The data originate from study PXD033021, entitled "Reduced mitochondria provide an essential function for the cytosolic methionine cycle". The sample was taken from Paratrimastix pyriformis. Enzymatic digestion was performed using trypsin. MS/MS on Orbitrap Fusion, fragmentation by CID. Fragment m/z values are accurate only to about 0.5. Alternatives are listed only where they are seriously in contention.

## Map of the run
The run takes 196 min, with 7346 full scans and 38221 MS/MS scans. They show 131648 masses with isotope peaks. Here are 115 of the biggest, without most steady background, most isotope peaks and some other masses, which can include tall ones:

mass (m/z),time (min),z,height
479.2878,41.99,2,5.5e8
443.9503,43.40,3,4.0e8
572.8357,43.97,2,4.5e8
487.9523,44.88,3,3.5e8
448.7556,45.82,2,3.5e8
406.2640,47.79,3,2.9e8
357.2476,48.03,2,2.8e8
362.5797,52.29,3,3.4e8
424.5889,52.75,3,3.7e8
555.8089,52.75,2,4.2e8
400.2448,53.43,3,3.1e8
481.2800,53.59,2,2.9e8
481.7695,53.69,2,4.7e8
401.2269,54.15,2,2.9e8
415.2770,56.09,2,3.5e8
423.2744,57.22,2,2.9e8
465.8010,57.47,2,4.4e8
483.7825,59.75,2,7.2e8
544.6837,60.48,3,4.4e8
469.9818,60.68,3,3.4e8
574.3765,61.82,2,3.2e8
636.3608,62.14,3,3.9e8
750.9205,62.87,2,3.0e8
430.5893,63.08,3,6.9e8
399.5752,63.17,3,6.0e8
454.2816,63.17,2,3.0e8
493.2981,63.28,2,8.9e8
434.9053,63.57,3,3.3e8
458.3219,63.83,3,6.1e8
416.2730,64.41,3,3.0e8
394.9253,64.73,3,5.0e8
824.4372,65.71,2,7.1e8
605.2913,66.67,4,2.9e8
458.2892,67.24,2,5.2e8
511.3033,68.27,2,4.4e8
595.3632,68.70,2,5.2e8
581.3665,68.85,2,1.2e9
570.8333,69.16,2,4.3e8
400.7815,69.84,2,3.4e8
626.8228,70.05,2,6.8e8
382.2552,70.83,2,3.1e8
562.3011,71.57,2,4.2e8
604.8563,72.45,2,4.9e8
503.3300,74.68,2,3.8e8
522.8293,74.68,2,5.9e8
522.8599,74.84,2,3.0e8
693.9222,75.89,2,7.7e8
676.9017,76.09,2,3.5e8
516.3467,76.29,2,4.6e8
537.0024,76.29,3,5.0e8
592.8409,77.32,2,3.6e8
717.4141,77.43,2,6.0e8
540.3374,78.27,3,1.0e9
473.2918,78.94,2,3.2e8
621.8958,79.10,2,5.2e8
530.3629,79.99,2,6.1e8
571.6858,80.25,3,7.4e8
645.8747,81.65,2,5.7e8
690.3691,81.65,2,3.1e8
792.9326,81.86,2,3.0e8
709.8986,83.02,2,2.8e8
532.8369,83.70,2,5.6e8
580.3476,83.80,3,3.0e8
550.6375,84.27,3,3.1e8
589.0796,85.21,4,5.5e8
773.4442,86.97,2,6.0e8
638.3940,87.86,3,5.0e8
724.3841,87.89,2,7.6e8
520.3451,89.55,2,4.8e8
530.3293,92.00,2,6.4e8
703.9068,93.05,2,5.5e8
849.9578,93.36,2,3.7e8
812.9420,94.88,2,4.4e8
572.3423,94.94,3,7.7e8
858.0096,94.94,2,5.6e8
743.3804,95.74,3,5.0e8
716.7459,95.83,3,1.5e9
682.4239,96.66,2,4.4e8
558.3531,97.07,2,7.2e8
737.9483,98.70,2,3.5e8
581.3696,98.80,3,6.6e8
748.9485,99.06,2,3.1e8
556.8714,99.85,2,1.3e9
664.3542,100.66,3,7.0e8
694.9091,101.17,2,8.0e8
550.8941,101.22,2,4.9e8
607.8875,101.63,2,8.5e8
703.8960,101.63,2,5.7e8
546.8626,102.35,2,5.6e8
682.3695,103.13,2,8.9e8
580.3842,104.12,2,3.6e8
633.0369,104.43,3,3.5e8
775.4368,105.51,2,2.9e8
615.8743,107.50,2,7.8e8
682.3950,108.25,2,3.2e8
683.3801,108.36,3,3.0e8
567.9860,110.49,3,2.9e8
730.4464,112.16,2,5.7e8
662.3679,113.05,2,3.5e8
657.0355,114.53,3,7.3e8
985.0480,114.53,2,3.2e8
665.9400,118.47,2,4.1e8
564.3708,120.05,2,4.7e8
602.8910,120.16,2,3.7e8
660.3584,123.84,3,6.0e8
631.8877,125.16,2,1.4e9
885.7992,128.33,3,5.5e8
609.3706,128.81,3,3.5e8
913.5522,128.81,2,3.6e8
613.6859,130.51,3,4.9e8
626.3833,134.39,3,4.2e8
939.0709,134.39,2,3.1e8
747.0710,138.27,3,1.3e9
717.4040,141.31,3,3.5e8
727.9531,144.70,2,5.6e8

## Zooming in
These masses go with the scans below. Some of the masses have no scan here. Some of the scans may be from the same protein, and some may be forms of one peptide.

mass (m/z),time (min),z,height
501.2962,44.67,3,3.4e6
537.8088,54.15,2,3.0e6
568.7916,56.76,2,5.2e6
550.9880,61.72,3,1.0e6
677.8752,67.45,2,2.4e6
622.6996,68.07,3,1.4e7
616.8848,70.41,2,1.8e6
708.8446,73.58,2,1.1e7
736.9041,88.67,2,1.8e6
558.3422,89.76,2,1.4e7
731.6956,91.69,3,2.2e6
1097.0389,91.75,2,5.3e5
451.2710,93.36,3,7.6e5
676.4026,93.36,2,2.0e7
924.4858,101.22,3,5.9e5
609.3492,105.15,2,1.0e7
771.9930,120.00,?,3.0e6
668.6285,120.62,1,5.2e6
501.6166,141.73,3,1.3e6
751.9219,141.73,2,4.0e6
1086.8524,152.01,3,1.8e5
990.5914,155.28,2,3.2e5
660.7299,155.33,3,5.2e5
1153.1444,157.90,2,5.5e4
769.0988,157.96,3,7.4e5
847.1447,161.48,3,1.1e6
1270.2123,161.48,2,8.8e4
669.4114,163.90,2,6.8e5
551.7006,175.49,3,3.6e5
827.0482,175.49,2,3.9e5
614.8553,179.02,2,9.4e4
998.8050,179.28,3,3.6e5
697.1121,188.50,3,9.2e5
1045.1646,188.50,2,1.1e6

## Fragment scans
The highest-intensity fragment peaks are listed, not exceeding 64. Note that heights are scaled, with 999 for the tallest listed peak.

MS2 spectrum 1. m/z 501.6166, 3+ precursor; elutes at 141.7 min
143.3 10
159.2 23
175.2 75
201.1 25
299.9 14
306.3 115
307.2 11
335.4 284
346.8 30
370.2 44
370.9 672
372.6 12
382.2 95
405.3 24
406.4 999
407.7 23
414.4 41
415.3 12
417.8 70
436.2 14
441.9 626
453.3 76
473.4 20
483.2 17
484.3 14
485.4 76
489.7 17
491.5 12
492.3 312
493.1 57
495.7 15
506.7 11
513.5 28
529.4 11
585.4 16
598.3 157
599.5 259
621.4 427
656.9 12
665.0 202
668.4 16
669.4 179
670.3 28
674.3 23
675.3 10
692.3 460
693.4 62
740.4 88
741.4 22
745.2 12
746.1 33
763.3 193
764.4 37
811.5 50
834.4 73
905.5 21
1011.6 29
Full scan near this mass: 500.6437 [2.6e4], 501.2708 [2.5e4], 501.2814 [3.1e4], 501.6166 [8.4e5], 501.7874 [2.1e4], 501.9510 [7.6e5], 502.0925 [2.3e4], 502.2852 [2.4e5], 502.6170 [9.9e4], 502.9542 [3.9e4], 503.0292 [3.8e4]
Labelled peaks: {"175.2": "y1", "306.3": "y2", "492.3": "y3", "621.4": "y4", "692.3": "y5", "346.8": "y5^2+", "763.3": "y6", "382.2": "y6^2+", "834.4": "y7", "417.8": "y7^2+", "905.5": "y8", "453.3": "y8^2+", "414.4": "b2", "485.4": "b3", "598.3": "b4", "669.4": "b5", "335.4": "b5^2+", "740.4": "b6", "370.9": "b6^2+", "811.5": "b7", "406.4": "b7^2+", "441.9": "b8^2+", "1011.6": "b9", "599.5": "b10^2+", "665.0": "b11^2+", "674.3": "y5-H2O", "159.2": "W immonium", "415.3": "b2 isotope", "493.1": "y3 isotope", "670.3": "b5 isotope", "675.3": "y5-H2O isotope", "693.4": "y5 isotope", "741.4": "b6 isotope", "764.4": "y6 isotope"}
First choice: [TMT6plex]-LAAIAAAAEWMR [confident, 99%]
Source protein: Uncharacterized protein (PAPYR_7483, A0ABQ8UD57)

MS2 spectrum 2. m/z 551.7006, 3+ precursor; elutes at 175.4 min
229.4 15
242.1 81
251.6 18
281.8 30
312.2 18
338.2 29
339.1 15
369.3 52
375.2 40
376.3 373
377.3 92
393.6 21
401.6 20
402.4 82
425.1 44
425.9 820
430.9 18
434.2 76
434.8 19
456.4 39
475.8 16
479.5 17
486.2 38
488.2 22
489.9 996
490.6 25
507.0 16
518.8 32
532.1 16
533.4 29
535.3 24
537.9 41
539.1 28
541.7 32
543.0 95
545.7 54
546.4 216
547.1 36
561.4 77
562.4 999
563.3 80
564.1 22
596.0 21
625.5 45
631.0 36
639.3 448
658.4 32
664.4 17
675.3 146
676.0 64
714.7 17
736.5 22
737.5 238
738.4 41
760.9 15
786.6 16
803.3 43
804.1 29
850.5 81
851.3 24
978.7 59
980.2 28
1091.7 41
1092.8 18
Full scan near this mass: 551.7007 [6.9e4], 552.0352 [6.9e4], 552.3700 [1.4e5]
Labelled peaks: {"376.3": "y1", "562.4": "y2", "281.8": "y2^2+", "675.3": "y3", "402.4": "y4^2+", "456.4": "b2", "737.5": "b5", "369.3": "b5^2+", "850.5": "b6", "425.9": "b6^2+", "978.7": "b7", "489.9": "b7^2+", "1091.7": "b8", "546.4": "b8^2+", "639.3": "b9^2+", "658.4": "y3-NH3", "535.3": "b3-H2O", "377.3": "y1 isotope", "563.3": "y2 isotope", "738.4": "b5 isotope", "1092.8": "b8 isotope"}
First choice: [TMT6plex]-LLPALLQLWK[TMT6plex] [confident, 99%]
Source protein: Uncharacterized protein (PAPYR_7483, A0ABQ8UD57)

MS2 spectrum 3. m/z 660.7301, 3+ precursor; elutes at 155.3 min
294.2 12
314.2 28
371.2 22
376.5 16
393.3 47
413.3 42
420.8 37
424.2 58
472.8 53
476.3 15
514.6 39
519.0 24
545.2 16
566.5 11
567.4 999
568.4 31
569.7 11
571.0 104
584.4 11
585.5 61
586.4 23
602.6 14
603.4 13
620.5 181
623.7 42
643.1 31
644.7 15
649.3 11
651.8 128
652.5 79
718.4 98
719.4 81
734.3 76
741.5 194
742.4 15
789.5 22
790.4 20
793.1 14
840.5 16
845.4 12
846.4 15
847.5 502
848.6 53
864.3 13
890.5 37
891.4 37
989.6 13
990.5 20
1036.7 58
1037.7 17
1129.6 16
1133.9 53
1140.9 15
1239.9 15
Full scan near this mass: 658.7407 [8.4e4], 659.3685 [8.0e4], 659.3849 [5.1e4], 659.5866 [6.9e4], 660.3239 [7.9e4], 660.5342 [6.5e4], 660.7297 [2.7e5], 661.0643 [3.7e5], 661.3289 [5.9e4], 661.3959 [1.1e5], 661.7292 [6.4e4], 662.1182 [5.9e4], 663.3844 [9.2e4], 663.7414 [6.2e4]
Labelled peaks: {"741.5": "y6", "371.2": "y6^2+", "840.5": "y7", "420.8": "y7^2+", "1036.7": "y9", "519.0": "y9^2+", "1133.9": "y10", "567.4": "y10^2+", "734.3": "b4", "847.5": "b5", "571.0": "b8^2+", "620.5": "b9^2+", "718.4": "b11^2+", "742.4": "y6 isotope", "848.6": "b5 isotope", "1037.7": "y9 isotope"}
First choice: [TMT6plex]-DLIYLPPVVPVELQR [confident, 99%]
Source protein: Uncharacterized protein (PAPYR_7483, A0ABQ8UD57)

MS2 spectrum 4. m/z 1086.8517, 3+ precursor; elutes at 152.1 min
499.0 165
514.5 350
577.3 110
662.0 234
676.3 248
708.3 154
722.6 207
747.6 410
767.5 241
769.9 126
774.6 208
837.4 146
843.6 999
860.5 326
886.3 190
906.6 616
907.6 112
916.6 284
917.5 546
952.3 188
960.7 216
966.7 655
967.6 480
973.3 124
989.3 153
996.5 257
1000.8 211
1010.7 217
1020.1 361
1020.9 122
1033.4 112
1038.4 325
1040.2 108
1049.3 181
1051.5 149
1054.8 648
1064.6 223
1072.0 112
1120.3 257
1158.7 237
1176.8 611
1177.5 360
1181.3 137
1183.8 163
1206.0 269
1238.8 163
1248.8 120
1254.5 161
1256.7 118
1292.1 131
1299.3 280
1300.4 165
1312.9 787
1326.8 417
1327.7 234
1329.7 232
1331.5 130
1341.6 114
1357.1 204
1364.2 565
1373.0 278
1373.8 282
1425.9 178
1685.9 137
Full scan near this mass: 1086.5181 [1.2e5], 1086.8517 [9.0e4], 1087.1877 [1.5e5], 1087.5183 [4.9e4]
Labelled peaks: {"514.5": "y4", "906.6": "y8", "1326.8": "y12", "1425.9": "y13", "1357.1": "y25^2+", "996.5": "b7", "499.0": "b7^2+", "722.6": "b12^2+", "1685.9": "b14", "843.6": "b14^2+", "966.7": "b16^2+", "1038.4": "b18^2+", "1120.3": "b19^2+", "1176.8": "b20^2+", "1248.8": "b22^2+", "1299.3": "b23^2+", "1373.0": "b24^2+", "1312.9": "b11 or y24^2+", "907.6": "y8 isotope", "1327.7": "y12 isotope"}
First choice: [TMT6plex]-MGQSHPEAMGGMLEFVSGYLGSTFPNQR with an M+1 precursor [fairly confident, 90%]
Source protein: Uncharacterized protein (PAPYR_7483, A0ABQ8UD57)

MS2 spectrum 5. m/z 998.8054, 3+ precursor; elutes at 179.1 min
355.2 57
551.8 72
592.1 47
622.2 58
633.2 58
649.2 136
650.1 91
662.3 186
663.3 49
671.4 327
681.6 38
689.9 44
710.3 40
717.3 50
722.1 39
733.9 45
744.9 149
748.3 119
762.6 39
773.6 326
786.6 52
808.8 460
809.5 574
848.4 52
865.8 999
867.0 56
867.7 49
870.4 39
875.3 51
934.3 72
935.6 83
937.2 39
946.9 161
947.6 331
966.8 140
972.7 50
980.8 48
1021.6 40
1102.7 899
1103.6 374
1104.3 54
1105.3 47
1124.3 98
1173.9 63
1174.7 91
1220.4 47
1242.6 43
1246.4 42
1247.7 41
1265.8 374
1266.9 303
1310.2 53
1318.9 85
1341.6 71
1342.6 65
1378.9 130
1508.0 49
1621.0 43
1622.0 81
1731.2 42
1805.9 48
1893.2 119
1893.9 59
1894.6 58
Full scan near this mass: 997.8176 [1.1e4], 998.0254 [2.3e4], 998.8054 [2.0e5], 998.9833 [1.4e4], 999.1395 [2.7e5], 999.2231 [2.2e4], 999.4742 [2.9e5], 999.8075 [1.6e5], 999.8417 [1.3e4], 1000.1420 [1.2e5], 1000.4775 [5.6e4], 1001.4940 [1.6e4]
Labelled peaks: {"649.2": "y6", "748.3": "y7", "1102.7": "y10", "551.8": "y10^2+", "1265.8": "y11", "1378.9": "y12", "689.9": "y12^2+", "1242.6": "b9", "1341.6": "b10", "671.4": "b10^2+", "773.6": "b12^2+", "808.8": "b13^2+", "865.8": "b14^2+", "1893.2": "b15", "946.9": "b15^2+", "1124.3": "b18^2+", "1173.9": "b19^2+", "1247.7": "y11-H2O", "744.9": "b11^2+ or y14-H2O^2+", "1103.6": "y10 isotope", "1266.9": "y11 isotope", "1342.6": "b10 isotope"}
First choice: [TMT6plex]-NSFMGEMDTVFGALYPAWVGSNESR [fairly confident, 90%]
Source protein: Uncharacterized protein (PAPYR_7483, A0ABQ8UD57)

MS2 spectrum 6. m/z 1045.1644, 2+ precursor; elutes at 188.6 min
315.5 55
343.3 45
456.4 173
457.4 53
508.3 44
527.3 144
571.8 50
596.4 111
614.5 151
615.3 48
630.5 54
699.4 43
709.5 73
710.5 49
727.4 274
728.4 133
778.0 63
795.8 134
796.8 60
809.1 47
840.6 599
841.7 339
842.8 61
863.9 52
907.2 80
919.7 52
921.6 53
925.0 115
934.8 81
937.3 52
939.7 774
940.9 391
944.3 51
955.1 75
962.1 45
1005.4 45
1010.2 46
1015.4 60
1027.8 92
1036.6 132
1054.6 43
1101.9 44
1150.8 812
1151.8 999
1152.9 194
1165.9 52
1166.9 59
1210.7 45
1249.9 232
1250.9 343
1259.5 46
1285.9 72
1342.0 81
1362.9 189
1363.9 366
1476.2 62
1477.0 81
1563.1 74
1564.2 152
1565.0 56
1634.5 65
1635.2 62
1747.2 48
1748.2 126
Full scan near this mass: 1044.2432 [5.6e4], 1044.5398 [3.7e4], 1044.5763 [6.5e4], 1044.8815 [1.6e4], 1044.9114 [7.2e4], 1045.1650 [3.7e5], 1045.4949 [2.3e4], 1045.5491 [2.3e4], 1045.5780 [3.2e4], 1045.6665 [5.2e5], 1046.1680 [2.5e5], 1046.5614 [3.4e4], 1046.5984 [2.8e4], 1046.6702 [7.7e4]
Labelled peaks: {"795.8": "y7", "1150.8": "y10", "1249.9": "y11", "1362.9": "y12", "1476.2": "y13", "1563.1": "y14", "1747.2": "y16", "343.3": "b1", "456.4": "b2", "614.5": "b4", "727.4": "b5", "840.6": "b6", "939.7": "b7", "1165.9": "b9", "596.4": "b4-H2O", "709.5": "b5-H2O", "921.6": "b7-H2O", "315.5": "a1", "1477.0": "a12", "527.3": "b3 or y9^2+", "457.4": "b2 isotope", "615.3": "b4 isotope", "728.4": "b5 isotope", "796.8": "y7 isotope", "841.7": "b6 isotope", "940.9": "b7 isotope"}
First choice: [TMT6plex]-ILASLIVPEELPALLLR [confident, 99%]
Source protein: Uncharacterized protein (PAPYR_7483, A0ABQ8UD57)

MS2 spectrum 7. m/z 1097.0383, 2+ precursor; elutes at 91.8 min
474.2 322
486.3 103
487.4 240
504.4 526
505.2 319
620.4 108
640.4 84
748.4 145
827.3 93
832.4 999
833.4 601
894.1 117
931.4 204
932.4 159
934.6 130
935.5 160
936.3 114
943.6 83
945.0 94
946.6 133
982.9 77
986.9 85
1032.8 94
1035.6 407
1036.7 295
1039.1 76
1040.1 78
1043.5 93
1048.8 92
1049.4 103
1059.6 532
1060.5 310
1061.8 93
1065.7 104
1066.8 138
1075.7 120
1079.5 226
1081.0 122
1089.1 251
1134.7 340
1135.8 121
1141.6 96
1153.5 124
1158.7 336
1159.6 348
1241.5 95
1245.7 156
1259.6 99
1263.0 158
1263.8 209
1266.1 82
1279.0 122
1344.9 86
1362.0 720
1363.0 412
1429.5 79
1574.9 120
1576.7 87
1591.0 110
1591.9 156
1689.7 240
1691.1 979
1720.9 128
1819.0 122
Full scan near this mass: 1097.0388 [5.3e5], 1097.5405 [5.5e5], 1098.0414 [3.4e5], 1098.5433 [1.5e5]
Labelled peaks: {"504.4": "y2", "748.4": "y4", "934.6": "y5", "1035.6": "y6", "1134.7": "y7", "1362.0": "y9", "1591.0": "y11", "474.2": "b2", "832.4": "b5", "931.4": "b6", "1059.6": "b7", "1158.7": "b8", "1259.6": "b9", "1574.9": "b11", "1689.7": "b12", "486.3": "y2-H2O", "487.4": "y2-NH3", "1245.7": "y8-NH3", "1344.9": "y9-NH3", "1141.6": "b8-NH3", "1241.5": "b9-H2O", "833.4": "b5 isotope", "1036.7": "y6 isotope", "1060.5": "b7 isotope", "1135.8": "y7 isotope", "1363.0": "y9 isotope"}
First choice: [TMT6plex]-EDENDVQVTWEDQK[TMT6plex] [confident, 99%]
Source protein: Prefoldin subunit 4 (PAPYR_5863, A0ABQ8UJ83)

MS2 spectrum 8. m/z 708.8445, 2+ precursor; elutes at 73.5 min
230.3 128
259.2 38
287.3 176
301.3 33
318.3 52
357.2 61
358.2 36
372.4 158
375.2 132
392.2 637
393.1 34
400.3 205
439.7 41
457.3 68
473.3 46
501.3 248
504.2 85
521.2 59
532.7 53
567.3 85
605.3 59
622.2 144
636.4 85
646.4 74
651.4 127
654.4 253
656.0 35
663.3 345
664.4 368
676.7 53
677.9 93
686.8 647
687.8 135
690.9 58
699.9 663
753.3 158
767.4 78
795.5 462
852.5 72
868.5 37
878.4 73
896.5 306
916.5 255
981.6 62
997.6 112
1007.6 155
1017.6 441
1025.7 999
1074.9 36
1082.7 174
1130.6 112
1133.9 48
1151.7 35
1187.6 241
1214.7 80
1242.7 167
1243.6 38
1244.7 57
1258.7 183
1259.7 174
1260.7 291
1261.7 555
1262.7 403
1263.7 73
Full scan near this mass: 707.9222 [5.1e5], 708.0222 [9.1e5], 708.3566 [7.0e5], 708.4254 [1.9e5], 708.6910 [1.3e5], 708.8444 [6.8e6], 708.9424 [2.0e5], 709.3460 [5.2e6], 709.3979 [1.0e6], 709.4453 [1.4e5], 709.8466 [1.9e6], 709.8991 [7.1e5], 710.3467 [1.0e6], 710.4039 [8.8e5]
Labelled peaks: {"392.2": "y3", "521.2": "y4", "622.2": "y5", "753.3": "y6", "916.5": "y7", "1017.6": "y8", "1130.6": "y9", "287.3": "b1", "400.3": "b2", "501.3": "b3", "664.4": "b4", "795.5": "b5", "896.5": "b6", "1025.7": "b7", "1082.7": "b8", "1242.7": "b9", "318.3": "y2-NH3", "375.2": "y3-NH3", "504.2": "y4-NH3", "605.3": "y5-NH3", "646.4": "b4-H2O", "878.4": "b6-H2O", "1007.6": "b7-H2O", "259.2": "a1", "372.4": "a2", "473.3": "a3", "636.4": "a4", "767.4": "a5", "868.5": "a6", "997.6": "a7", "699.9": "precursor-H2O^2+", "393.1": "y3 isotope", "1243.6": "b9 isotope"}
First choice: [TMT6plex]-GLTYMTEGC[Carbamidomethyl]R [confident, 99%]
Source protein: Uncharacterized protein (PAPYR_7483, A0ABQ8UD57)

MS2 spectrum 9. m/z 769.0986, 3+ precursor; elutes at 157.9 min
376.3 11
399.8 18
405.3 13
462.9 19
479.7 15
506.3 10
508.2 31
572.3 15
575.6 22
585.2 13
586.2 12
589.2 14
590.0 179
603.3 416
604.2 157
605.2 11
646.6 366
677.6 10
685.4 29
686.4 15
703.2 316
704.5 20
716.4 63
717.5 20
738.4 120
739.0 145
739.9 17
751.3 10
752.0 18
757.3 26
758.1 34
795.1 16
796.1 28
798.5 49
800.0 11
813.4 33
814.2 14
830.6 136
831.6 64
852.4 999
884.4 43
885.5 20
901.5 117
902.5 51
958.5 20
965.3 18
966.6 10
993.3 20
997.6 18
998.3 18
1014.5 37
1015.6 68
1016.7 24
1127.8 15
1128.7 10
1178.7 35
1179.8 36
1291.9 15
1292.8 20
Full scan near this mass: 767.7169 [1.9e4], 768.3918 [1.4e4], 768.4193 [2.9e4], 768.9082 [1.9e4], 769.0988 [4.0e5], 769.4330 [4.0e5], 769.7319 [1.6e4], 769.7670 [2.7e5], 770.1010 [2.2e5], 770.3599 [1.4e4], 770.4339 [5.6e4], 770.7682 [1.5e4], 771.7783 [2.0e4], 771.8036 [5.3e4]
Labelled peaks: {"603.3": "y5", "716.4": "y6", "830.6": "y7", "901.5": "y8", "1014.5": "y9", "685.4": "b5", "798.5": "b6", "1015.6": "b8", "1178.7": "b9", "590.0": "b9^2+", "646.6": "b10^2+", "703.2": "b11^2+", "738.4": "b12^2+", "852.4": "b14^2+", "813.4": "y7-NH3", "884.4": "y8-NH3", "604.2": "y5 isotope", "686.4": "b5 isotope", "717.5": "y6 isotope", "814.2": "y7-NH3 isotope", "831.6": "y7 isotope", "885.5": "y8-NH3 isotope", "902.5": "y8 isotope", "1016.7": "b8 isotope"}
First choice: [TMT6plex]-TGALLLC[Carbamidomethyl]GYLLANLPTTER [confident, 99%]
Source protein: Uncharacterized protein (PAPYR_7483, A0ABQ8UD57)

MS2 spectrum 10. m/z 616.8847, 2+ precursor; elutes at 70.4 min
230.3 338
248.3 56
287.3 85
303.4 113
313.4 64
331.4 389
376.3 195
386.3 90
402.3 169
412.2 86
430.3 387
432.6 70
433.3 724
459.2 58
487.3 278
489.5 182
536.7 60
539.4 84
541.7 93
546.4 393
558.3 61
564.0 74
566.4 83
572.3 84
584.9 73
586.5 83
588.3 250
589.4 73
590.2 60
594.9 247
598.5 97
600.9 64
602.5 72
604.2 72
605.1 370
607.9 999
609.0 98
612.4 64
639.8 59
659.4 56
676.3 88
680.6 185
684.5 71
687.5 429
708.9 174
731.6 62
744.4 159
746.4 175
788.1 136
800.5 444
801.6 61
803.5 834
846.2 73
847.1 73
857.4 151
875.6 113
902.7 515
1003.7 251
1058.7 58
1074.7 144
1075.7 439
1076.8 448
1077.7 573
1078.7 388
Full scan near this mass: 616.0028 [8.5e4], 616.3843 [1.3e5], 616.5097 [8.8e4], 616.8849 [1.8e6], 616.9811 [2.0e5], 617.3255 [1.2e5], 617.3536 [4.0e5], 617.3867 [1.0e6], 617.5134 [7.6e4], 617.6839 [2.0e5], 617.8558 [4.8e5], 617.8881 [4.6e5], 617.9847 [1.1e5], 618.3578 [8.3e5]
Labelled peaks: {"376.3": "y1", "433.3": "y2", "546.4": "y3", "803.5": "y5", "430.3": "b2", "558.3": "b3", "687.5": "b4", "800.5": "b5", "857.4": "b6", "412.2": "b2-H2O", "402.3": "a2", "659.4": "a4", "607.9": "precursor-H2O^2+", "801.6": "b5 isotope"}
First choice: [TMT6plex]-SLQEIGK[TMT6plex] [fairly confident, 95%]
Source protein: Uncharacterized protein (PAPYR_7483, A0ABQ8UD57)

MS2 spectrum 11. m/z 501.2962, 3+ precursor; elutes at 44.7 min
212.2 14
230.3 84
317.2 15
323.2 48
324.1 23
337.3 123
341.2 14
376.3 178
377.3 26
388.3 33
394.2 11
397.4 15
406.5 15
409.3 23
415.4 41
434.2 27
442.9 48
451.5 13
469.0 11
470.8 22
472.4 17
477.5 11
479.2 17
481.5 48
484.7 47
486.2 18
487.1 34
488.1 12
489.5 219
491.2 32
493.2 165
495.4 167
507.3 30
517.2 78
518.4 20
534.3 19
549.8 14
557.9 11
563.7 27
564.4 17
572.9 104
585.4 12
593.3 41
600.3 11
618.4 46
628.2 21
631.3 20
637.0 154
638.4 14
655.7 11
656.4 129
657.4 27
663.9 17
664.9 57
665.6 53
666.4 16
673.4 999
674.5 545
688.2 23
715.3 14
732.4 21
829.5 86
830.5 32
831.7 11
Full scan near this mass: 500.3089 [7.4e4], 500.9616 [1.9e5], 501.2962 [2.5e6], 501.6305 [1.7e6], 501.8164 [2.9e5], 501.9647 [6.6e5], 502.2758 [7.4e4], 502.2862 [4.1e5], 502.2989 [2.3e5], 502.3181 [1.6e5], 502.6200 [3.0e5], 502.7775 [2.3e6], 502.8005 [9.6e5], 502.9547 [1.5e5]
Labelled peaks: {"376.3": "y1", "489.5": "y2", "618.4": "y3", "732.4": "y4", "829.5": "y5", "415.4": "y5^2+", "493.2": "y6^2+", "593.3": "y8^2+", "388.3": "b2", "517.2": "b3", "673.4": "b4", "337.3": "b4^2+", "442.9": "b6^2+", "507.3": "b7^2+", "656.4": "b4-NH3", "495.4": "precursor-H2O^3+", "377.3": "y1 isotope", "518.4": "b3 isotope", "657.4": "b4-NH3 isotope", "674.5": "b4 isotope", "830.5": "y5 isotope"}
First choice: [TMT6plex]-SAERPNELK[TMT6plex] [confident, 99%]
Source protein: Uncharacterized protein (PAPYR_7483, A0ABQ8UD57)

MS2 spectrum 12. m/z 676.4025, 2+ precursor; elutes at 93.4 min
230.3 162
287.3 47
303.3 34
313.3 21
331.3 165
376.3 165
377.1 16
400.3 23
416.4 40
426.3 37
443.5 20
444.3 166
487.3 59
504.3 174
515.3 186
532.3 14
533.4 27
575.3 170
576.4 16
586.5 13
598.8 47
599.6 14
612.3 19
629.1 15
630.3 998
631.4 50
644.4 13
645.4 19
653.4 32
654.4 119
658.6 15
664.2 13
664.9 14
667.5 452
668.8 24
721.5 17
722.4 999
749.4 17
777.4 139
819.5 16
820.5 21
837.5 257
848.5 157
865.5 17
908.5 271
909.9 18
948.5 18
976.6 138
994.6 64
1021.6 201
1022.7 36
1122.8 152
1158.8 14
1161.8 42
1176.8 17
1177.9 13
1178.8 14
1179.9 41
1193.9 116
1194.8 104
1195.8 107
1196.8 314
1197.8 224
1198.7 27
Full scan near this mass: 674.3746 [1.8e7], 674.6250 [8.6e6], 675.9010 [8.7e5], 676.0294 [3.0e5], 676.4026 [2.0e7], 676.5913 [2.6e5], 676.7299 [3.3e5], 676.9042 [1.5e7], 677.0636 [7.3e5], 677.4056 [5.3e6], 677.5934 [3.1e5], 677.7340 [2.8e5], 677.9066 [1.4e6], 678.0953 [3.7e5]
Labelled peaks: {"376.3": "y1", "504.3": "y2", "575.3": "y3", "722.4": "y4", "837.5": "y5", "908.5": "y6", "1021.6": "y7", "331.3": "b1", "444.3": "b2", "515.3": "b3", "630.3": "b4", "777.4": "b5", "848.5": "b6", "976.6": "b7", "426.3": "b2-H2O", "303.3": "a1", "416.4": "a2", "667.5": "precursor-H2O^2+", "576.4": "y3 isotope", "631.4": "b4 isotope", "1022.7": "y7 isotope"}
First choice: [TMT6plex]-TLADFAQK[TMT6plex] [confident, 99%]
Source protein: Uncharacterized protein (PAPYR_7483, A0ABQ8UD57)

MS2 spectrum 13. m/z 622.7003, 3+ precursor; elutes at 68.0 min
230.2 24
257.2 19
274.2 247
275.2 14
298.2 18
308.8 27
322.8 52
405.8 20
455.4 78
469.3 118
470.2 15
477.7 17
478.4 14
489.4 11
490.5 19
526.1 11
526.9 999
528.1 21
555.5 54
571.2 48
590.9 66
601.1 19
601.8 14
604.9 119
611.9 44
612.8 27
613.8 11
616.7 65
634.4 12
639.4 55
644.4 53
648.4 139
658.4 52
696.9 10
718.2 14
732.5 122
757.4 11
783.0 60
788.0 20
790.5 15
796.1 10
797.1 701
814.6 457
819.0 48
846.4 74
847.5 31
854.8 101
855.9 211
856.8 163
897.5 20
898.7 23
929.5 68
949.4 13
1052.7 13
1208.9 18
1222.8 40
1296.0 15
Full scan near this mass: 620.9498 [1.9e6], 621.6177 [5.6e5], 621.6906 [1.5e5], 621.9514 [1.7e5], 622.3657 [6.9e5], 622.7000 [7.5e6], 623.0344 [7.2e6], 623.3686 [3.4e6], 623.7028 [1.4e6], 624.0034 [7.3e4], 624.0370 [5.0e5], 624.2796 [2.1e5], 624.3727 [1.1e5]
Labelled peaks: {"274.2": "y2", "571.2": "y5", "658.4": "y6", "814.6": "y8", "929.5": "y9", "1222.8": "y12", "611.9": "y12^2+", "644.4": "b2", "322.8": "b2^2+", "469.3": "b5^2+", "526.9": "b6^2+", "555.5": "b7^2+", "604.9": "b8^2+", "648.4": "b9^2+", "732.5": "b11^2+", "797.1": "b12^2+", "846.4": "b13^2+", "639.4": "b9-H2O^2+", "788.0": "b12-H2O^2+"}
First choice: [TMT6plex]-GK[TMT6plex]PPVDGVSPAEVR [confident, 99%]
Source protein: Uncharacterized protein (PAPYR_7483, A0ABQ8UD57)

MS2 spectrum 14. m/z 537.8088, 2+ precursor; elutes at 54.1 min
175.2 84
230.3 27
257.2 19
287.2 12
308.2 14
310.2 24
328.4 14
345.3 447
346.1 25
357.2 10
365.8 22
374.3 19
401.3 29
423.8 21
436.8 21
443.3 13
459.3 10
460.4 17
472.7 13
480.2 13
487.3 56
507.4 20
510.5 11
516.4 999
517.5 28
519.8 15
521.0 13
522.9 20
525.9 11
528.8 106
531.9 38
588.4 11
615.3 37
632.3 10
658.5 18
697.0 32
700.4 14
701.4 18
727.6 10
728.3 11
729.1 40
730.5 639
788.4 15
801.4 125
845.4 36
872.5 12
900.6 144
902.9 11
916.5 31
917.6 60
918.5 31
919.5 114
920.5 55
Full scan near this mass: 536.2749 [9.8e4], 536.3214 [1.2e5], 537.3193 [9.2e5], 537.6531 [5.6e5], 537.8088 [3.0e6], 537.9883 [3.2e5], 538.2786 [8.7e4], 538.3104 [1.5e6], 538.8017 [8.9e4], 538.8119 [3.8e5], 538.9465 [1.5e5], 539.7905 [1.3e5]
Labelled peaks: {"175.2": "y1", "345.3": "y3", "487.3": "b3", "615.3": "b4", "730.5": "b5", "801.4": "b6", "900.6": "b7", "528.8": "precursor-H2O^2+"}
First choice: [TMT6plex]-SGLQDAVR [fairly confident, 95%]
Source protein: C2 domain-containing protein (PAPYR_3732, A0ABQ8UTE7)

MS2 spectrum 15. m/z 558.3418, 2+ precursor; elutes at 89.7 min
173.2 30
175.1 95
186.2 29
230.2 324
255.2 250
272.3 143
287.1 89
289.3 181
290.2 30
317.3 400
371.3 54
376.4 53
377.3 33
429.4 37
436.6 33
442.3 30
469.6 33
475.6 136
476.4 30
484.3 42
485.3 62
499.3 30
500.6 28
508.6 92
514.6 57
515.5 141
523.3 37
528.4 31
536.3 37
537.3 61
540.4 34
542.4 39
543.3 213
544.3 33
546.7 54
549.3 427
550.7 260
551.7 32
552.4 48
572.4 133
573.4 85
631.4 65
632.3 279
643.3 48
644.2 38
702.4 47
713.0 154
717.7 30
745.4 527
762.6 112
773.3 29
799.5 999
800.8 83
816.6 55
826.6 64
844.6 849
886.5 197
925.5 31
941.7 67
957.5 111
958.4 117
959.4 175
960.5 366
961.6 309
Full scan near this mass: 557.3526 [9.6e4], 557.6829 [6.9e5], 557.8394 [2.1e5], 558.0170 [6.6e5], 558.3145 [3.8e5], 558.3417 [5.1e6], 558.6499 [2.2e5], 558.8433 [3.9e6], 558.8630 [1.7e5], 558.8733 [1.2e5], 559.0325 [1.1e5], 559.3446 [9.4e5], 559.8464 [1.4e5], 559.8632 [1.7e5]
Labelled peaks: {"175.1": "y1", "272.3": "y2", "371.3": "y3", "484.3": "y4", "631.4": "y5", "702.4": "y6", "799.5": "y7", "317.3": "b1", "485.3": "b3", "632.3": "b4", "745.4": "b5", "844.6": "b6", "941.7": "b7", "255.2": "y2-NH3", "826.6": "b6-H2O", "289.3": "a1", "816.6": "a6", "549.3": "precursor-H2O^2+"}
First choice: [TMT6plex]-SPAFLVPR [confident, 99%]
Source protein: Uncharacterized protein (PAPYR_7483, A0ABQ8UD57)

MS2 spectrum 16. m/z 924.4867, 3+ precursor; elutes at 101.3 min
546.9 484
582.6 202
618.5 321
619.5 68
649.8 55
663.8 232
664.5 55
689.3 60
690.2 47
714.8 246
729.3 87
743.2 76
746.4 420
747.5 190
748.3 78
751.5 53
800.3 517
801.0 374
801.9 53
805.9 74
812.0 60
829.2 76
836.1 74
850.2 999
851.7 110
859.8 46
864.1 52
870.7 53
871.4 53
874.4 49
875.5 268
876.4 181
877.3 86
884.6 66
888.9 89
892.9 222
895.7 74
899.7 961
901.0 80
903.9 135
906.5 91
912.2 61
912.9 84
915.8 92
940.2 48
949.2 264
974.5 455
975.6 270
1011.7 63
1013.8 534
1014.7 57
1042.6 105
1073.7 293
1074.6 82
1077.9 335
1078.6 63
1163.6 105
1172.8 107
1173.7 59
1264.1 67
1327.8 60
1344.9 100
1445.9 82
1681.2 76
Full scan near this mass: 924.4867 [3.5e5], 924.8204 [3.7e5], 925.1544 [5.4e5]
Labelled peaks: {"618.5": "y5", "689.3": "y6", "746.4": "y7", "875.5": "y8", "974.5": "y9", "1073.7": "y10", "1172.8": "y11", "1445.9": "y14", "546.9": "b6^2+", "1163.6": "b7", "582.6": "b7^2+", "800.3": "b11^2+", "850.2": "b12^2+", "899.7": "b13^2+", "949.2": "b14^2+", "1013.8": "b15^2+", "1077.9": "b17^2+", "888.9": "y17-H2O^2+", "663.8": "b8^2+ or y13-H2O^2+", "619.5": "y5 isotope", "747.5": "y7 isotope", "876.4": "y8 isotope", "975.6": "y9 isotope", "1173.7": "y11 isotope"}
First choice: [TMT6plex]-K[TMT6plex]GMTTDAYTGDVVVEGAPQFAR [confident, 99%]
Source protein: Uncharacterized protein (PAPYR_7483, A0ABQ8UD57)

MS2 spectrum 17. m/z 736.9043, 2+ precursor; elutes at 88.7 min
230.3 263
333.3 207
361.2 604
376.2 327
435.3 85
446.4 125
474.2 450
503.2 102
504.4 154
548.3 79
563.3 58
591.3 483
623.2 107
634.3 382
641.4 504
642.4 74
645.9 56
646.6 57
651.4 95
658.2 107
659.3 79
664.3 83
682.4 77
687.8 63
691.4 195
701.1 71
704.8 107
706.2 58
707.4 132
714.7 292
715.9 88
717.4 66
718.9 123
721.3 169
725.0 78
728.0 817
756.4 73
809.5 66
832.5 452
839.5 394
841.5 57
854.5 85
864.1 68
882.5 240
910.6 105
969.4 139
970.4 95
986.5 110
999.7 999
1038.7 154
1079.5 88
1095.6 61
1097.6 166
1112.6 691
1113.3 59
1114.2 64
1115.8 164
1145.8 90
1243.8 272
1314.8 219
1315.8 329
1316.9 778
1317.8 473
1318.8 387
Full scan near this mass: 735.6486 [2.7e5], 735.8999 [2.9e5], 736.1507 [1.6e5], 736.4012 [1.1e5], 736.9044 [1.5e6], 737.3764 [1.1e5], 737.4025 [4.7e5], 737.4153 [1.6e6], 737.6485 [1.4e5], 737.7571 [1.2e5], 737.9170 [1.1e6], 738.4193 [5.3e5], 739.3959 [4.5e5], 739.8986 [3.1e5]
Labelled peaks: {"376.2": "y1", "504.4": "y2", "591.3": "y3", "839.5": "y5", "999.7": "y6", "1112.6": "y7", "361.2": "b1", "474.2": "b2", "634.3": "b3", "882.5": "b5", "969.4": "b6", "1097.6": "b7", "721.3": "y4-NH3", "1095.6": "y7-NH3", "717.4": "b4-H2O", "1079.5": "b7-H2O", "333.3": "a1", "446.4": "a2", "854.5": "a5", "728.0": "precursor-H2O^2+", "970.4": "b6 isotope"}
First choice: [TMT6plex]-MIC[Carbamidomethyl]TFSQK[TMT6plex] [confident, 99%]
Source protein: Prefoldin subunit 4 (PAPYR_5863, A0ABQ8UJ83)

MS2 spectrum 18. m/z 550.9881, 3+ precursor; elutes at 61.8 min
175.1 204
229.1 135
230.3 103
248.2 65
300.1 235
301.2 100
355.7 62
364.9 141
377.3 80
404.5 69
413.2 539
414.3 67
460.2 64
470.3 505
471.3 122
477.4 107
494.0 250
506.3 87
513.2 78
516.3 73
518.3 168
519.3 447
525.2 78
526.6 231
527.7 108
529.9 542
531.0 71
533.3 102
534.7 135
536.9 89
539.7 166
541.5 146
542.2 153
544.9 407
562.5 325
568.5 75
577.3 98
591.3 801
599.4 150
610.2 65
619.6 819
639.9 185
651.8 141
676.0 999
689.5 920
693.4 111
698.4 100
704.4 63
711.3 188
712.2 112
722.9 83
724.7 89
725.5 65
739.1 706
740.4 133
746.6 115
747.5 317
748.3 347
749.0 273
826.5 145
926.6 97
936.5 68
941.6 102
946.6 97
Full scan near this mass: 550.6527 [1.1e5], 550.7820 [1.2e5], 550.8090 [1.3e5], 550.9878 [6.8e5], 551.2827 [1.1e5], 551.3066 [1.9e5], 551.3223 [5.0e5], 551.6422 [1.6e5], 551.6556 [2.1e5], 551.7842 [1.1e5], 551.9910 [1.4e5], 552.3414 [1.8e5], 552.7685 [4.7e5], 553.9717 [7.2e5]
Labelled peaks: {"175.1": "y1", "470.3": "y4", "599.4": "y5", "698.4": "y6", "826.5": "y7", "941.6": "y8", "355.7": "b5^2+", "477.4": "b7^2+", "591.3": "b9^2+", "639.9": "b10^2+", "689.5": "b11^2+", "739.1": "b12^2+", "693.4": "b5-NH3", "936.5": "b7-NH3", "413.2": "a3 or b6^2+", "544.9": "precursor-H2O^3+"}
First choice: [TMT6plex]-GGPIRDQVEPVVR [confident, 99%]
Source protein: Uncharacterized protein (PAPYR_7483, A0ABQ8UD57)

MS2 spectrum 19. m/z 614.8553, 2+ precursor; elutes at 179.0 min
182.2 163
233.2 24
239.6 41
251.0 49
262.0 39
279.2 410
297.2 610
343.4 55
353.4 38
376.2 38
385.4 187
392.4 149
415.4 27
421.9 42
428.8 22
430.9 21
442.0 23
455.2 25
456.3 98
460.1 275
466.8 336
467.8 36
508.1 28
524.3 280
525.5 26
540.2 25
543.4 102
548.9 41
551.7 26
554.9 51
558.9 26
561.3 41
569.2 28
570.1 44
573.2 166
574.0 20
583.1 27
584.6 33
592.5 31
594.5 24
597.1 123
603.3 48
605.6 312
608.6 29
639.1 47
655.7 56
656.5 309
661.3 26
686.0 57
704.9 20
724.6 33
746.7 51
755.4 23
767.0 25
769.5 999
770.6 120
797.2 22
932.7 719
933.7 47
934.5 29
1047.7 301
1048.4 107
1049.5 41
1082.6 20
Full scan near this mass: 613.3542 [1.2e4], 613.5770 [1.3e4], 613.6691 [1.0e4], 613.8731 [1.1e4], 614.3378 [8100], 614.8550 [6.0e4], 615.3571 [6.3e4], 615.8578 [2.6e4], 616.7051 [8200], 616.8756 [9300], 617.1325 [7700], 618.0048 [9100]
Labelled peaks: {"182.2": "y1", "297.2": "y2", "460.1": "y3", "573.2": "y4", "343.4": "b1", "456.3": "b2", "543.4": "b3", "656.5": "b4", "769.5": "b5", "932.7": "b6", "1047.7": "b7", "279.2": "y2-H2O", "755.4": "y6-H2O", "605.6": "precursor-H2O^2+", "574.0": "y4 isotope", "770.6": "b5 isotope", "933.7": "b6 isotope"}
First choice: [TMT6plex]-ILSLLYDY [confident, 99%]
Source protein: Uncharacterized protein (PAPYR_7483, A0ABQ8UD57)

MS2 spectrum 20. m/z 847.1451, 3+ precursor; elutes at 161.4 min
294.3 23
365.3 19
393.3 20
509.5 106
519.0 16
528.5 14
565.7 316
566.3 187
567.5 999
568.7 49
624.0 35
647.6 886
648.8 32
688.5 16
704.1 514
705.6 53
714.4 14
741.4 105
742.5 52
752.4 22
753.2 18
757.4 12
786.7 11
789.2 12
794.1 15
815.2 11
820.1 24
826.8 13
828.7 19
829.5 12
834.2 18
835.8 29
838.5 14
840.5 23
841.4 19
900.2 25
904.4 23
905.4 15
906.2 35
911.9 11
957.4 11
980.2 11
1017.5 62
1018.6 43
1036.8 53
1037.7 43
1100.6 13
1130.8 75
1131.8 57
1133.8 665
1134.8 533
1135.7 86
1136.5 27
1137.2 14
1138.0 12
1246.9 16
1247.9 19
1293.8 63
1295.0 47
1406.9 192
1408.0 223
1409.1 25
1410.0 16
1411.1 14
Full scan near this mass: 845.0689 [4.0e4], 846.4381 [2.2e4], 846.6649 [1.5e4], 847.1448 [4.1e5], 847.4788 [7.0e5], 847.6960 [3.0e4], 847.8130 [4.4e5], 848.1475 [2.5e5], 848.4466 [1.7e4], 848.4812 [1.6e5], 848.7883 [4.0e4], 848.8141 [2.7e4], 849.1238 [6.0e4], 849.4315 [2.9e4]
Relative to scan 3, this peptide measures about 559.24 Da heavier. Recurring here: that scan's y6, y7, y9, y10 and y10^2+. Moved by the same mass, divided by the ion's charge: scan 3's b4 to 1293.8 (b10 here), b5 to 1406.9 (b11 here), b9^2+ to 900.2 (b15^2+ here).
Labelled peaks: {"741.4": "y6", "840.5": "y7", "1036.8": "y9", "1133.8": "y10", "567.5": "y10^2+", "624.0": "y11^2+", "705.6": "y12^2+", "904.4": "b7", "1017.5": "b8", "509.5": "b8^2+", "1130.8": "b9", "566.3": "b9^2+", "1293.8": "b10", "647.6": "b10^2+", "1406.9": "b11", "704.1": "b11^2+", "752.4": "b12^2+", "900.2": "b15^2+", "742.5": "y6 isotope", "905.4": "b7 isotope", "1018.6": "b8 isotope", "1037.7": "y9 isotope", "1131.8": "b9 isotope", "1134.8": "y10 isotope", "1295.0": "b10 isotope"}
First choice: [TMT6plex]-GLGAC[Carbamidomethyl]TDLIYLPPVVPVELQR [confident, 99%]
Source protein: Uncharacterized protein (PAPYR_7483, A0ABQ8UD57)

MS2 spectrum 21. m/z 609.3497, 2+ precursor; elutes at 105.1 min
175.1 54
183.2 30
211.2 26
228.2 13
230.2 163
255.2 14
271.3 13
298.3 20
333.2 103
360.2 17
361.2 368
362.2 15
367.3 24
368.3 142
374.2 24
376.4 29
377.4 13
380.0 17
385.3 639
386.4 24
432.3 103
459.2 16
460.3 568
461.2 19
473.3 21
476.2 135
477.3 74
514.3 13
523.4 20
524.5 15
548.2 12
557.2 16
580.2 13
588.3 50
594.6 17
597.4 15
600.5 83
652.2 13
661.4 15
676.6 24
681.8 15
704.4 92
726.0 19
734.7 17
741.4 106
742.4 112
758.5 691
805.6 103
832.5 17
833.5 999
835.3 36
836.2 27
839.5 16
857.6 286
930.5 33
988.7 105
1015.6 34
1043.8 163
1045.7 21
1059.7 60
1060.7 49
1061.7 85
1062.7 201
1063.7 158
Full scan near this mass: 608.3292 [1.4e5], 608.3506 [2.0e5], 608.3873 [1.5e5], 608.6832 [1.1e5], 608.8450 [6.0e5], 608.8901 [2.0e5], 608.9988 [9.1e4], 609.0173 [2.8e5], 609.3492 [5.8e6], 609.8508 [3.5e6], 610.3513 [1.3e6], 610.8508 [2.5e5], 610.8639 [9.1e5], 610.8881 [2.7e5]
Labelled peaks: {"175.1": "y1", "385.3": "y3", "758.5": "y6", "857.6": "y7", "361.2": "b1", "460.3": "b2", "704.4": "b4", "833.5": "b5", "930.5": "b6", "1043.8": "b7", "367.3": "y3-H2O", "368.3": "y3-NH3", "741.4": "y6-NH3", "333.2": "a1", "432.3": "a2", "805.6": "a5", "1015.6": "a7", "600.5": "precursor-H2O^2+", "362.2": "b1 isotope", "386.4": "y3 isotope", "461.2": "b2 isotope"}
First choice: [TMT6plex]-MVPFEPIR [confident, 99%]
Source protein: Uncharacterized protein (PAPYR_7483, A0ABQ8UD57)

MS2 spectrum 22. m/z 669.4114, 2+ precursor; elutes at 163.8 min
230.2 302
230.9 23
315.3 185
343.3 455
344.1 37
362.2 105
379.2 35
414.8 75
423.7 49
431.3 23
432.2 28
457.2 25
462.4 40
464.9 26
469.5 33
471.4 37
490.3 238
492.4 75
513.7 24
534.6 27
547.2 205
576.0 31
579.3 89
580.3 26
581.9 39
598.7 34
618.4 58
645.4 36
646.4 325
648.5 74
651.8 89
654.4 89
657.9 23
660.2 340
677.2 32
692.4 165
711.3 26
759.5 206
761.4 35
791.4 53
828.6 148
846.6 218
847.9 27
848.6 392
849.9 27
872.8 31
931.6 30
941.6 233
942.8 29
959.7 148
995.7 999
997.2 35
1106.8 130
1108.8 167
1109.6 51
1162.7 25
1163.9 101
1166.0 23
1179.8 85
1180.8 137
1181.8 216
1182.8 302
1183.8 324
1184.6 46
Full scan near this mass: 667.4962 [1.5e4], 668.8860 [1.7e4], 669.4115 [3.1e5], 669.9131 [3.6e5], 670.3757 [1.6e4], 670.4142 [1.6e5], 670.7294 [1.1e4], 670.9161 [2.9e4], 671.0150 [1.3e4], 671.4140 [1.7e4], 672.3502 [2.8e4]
Labelled peaks: {"379.2": "y3", "492.4": "y4", "579.3": "y5", "692.4": "y6", "791.4": "y7", "848.6": "y8", "995.7": "y9", "343.3": "b1", "490.3": "b2", "547.2": "b3", "646.4": "b4", "759.5": "b5", "846.6": "b6", "959.7": "b7", "1106.8": "b8", "1163.9": "b9", "362.2": "y3-NH3", "828.6": "b6-H2O", "941.6": "b7-H2O", "315.3": "a1", "462.4": "a2", "618.4": "a4", "660.2": "precursor-H2O^2+", "580.3": "y5 isotope", "942.8": "b7-H2O isotope"}
First choice: [TMT6plex]-LFGVLSLFGR [confident, 99%]
Source protein: Uncharacterized protein (PAPYR_7483, A0ABQ8UD57)

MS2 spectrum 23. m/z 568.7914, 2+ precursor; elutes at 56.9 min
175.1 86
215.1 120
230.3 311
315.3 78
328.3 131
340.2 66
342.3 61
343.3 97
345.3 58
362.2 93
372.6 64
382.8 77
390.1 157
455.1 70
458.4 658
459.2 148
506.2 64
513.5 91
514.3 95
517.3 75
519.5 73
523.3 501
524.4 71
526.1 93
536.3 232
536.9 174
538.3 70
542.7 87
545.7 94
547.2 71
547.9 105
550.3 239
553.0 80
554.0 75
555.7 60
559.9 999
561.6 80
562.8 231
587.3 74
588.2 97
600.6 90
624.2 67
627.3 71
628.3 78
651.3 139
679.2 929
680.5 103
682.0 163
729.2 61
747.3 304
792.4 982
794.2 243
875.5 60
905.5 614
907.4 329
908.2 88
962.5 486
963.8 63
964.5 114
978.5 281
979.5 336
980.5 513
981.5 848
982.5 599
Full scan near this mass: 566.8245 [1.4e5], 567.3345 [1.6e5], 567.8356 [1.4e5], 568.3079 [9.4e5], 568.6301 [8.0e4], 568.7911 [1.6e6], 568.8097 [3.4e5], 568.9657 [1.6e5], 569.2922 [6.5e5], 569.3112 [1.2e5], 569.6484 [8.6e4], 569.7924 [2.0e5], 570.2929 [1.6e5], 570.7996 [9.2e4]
Labelled peaks: {"175.1": "y1", "345.3": "y3", "458.4": "y4", "587.3": "y5", "747.3": "y6", "390.1": "b1", "550.3": "b2", "679.2": "b3", "792.4": "b4", "905.5": "b5", "962.5": "b6", "215.1": "y2-NH3", "328.3": "y3-NH3", "362.2": "a1", "651.3": "a3", "559.9": "precursor-H2O^2+", "459.2": "y4 isotope"}
First choice: [TMT6plex]-C[Carbamidomethyl]C[Carbamidomethyl]EIIGR [confident, 99%]
Source protein: Uncharacterized protein (PAPYR_7483, A0ABQ8UD57)

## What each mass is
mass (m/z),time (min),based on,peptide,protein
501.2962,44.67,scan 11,[TMT6plex]-SAERPNELK[TMT6plex],Uncharacterized protein (A0ABQ8UD57)
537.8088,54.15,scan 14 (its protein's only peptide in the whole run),[TMT6plex]-SGLQDAVR,C2 domain-containing protein (A0ABQ8UTE7) (rests on one peptide)
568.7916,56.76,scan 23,[TMT6plex]-C[Carbamidomethyl]C[Carbamidomethyl]EIIGR,Uncharacterized protein (A0ABQ8UD57)
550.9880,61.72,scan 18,[TMT6plex]-GGPIRDQVEPVVR,Uncharacterized protein (A0ABQ8UD57)
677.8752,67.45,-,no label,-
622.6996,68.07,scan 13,[TMT6plex]-GK[TMT6plex]PPVDGVSPAEVR,Uncharacterized protein (A0ABQ8UD57)
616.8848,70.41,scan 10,[TMT6plex]-SLQEIGK[TMT6plex],Uncharacterized protein (A0ABQ8UD57)
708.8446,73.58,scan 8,[TMT6plex]-GLTYMTEGC[Carbamidomethyl]R,Uncharacterized protein (A0ABQ8UD57)
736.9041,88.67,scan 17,[TMT6plex]-MIC[Carbamidomethyl]TFSQK[TMT6plex],Prefoldin subunit 4 (A0ABQ8UJ83)
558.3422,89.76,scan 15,[TMT6plex]-SPAFLVPR,Uncharacterized protein (A0ABQ8UD57)
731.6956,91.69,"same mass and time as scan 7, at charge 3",[TMT6plex]-EDENDVQVTWEDQK[TMT6plex],Prefoldin subunit 4 (A0ABQ8UJ83)
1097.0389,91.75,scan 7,[TMT6plex]-EDENDVQVTWEDQK[TMT6plex],Prefoldin subunit 4 (A0ABQ8UJ83)
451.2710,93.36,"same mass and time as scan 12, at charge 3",[TMT6plex]-TLADFAQK[TMT6plex],Uncharacterized protein (A0ABQ8UD57)
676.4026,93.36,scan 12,[TMT6plex]-TLADFAQK[TMT6plex],Uncharacterized protein (A0ABQ8UD57)
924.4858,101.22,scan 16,[TMT6plex]-K[TMT6plex]GMTTDAYTGDVVVEGAPQFAR,Uncharacterized protein (A0ABQ8UD57)
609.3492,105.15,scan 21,[TMT6plex]-MVPFEPIR,Uncharacterized protein (A0ABQ8UD57)
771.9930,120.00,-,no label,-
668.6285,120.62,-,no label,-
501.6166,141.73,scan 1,[TMT6plex]-LAAIAAAAEWMR,Uncharacterized protein (A0ABQ8UD57)
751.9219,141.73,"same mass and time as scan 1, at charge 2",[TMT6plex]-LAAIAAAAEWMR,Uncharacterized protein (A0ABQ8UD57)
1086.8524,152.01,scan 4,[TMT6plex]-MGQSHPEAMGGMLEFVSGYLGSTFPNQR with an M+1 precursor,Uncharacterized protein (A0ABQ8UD57)
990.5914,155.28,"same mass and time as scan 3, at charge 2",[TMT6plex]-DLIYLPPVVPVELQR,Uncharacterized protein (A0ABQ8UD57)
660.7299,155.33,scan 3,[TMT6plex]-DLIYLPPVVPVELQR,Uncharacterized protein (A0ABQ8UD57)
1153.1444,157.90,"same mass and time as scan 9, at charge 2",[TMT6plex]-TGALLLC[Carbamidomethyl]GYLLANLPTTER,Uncharacterized protein (A0ABQ8UD57)
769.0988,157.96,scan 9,[TMT6plex]-TGALLLC[Carbamidomethyl]GYLLANLPTTER,Uncharacterized protein (A0ABQ8UD57)
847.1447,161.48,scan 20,[TMT6plex]-GLGAC[Carbamidomethyl]TDLIYLPPVVPVELQR,Uncharacterized protein (A0ABQ8UD57)
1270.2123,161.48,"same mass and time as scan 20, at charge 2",[TMT6plex]-GLGAC[Carbamidomethyl]TDLIYLPPVVPVELQR,Uncharacterized protein (A0ABQ8UD57)
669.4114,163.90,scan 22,[TMT6plex]-LFGVLSLFGR,Uncharacterized protein (A0ABQ8UD57)
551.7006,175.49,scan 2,[TMT6plex]-LLPALLQLWK[TMT6plex],Uncharacterized protein (A0ABQ8UD57)
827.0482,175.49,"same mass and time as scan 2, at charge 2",[TMT6plex]-LLPALLQLWK[TMT6plex],Uncharacterized protein (A0ABQ8UD57)
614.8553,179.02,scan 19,[TMT6plex]-ILSLLYDY,Uncharacterized protein (A0ABQ8UD57)
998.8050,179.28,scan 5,[TMT6plex]-NSFMGEMDTVFGALYPAWVGSNESR,Uncharacterized protein (A0ABQ8UD57)
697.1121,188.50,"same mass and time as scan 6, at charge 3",[TMT6plex]-ILASLIVPEELPALLLR,Uncharacterized protein (A0ABQ8UD57)
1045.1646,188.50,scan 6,[TMT6plex]-ILASLIVPEELPALLLR,Uncharacterized protein (A0ABQ8UD57)

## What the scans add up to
- Scans 1, 2, 3, 4, 5, 6, 8, 9, 10, 11, 12, 13, 15, 16, 18, 19, 20, 21, 22 and 23: 20 peptides of Uncharacterized protein (PAPYR_7483, A0ABQ8UD57). These scans cover residues 41-47, 156-171, 221-245, 273-282, 329-337, 345-351, 482-495, 768-775, 964-984, 1189-1227, 1294-1306, 1552-1591, 1649-1658, 1732-1741, 1846-1864 and 1894-1901 of its 1901 residues.
- Scans 7 and 17: 2 peptides of Prefoldin subunit 4 (PAPYR_5863, A0ABQ8UJ83). These scans cover residues 5-26 of its 131 residues.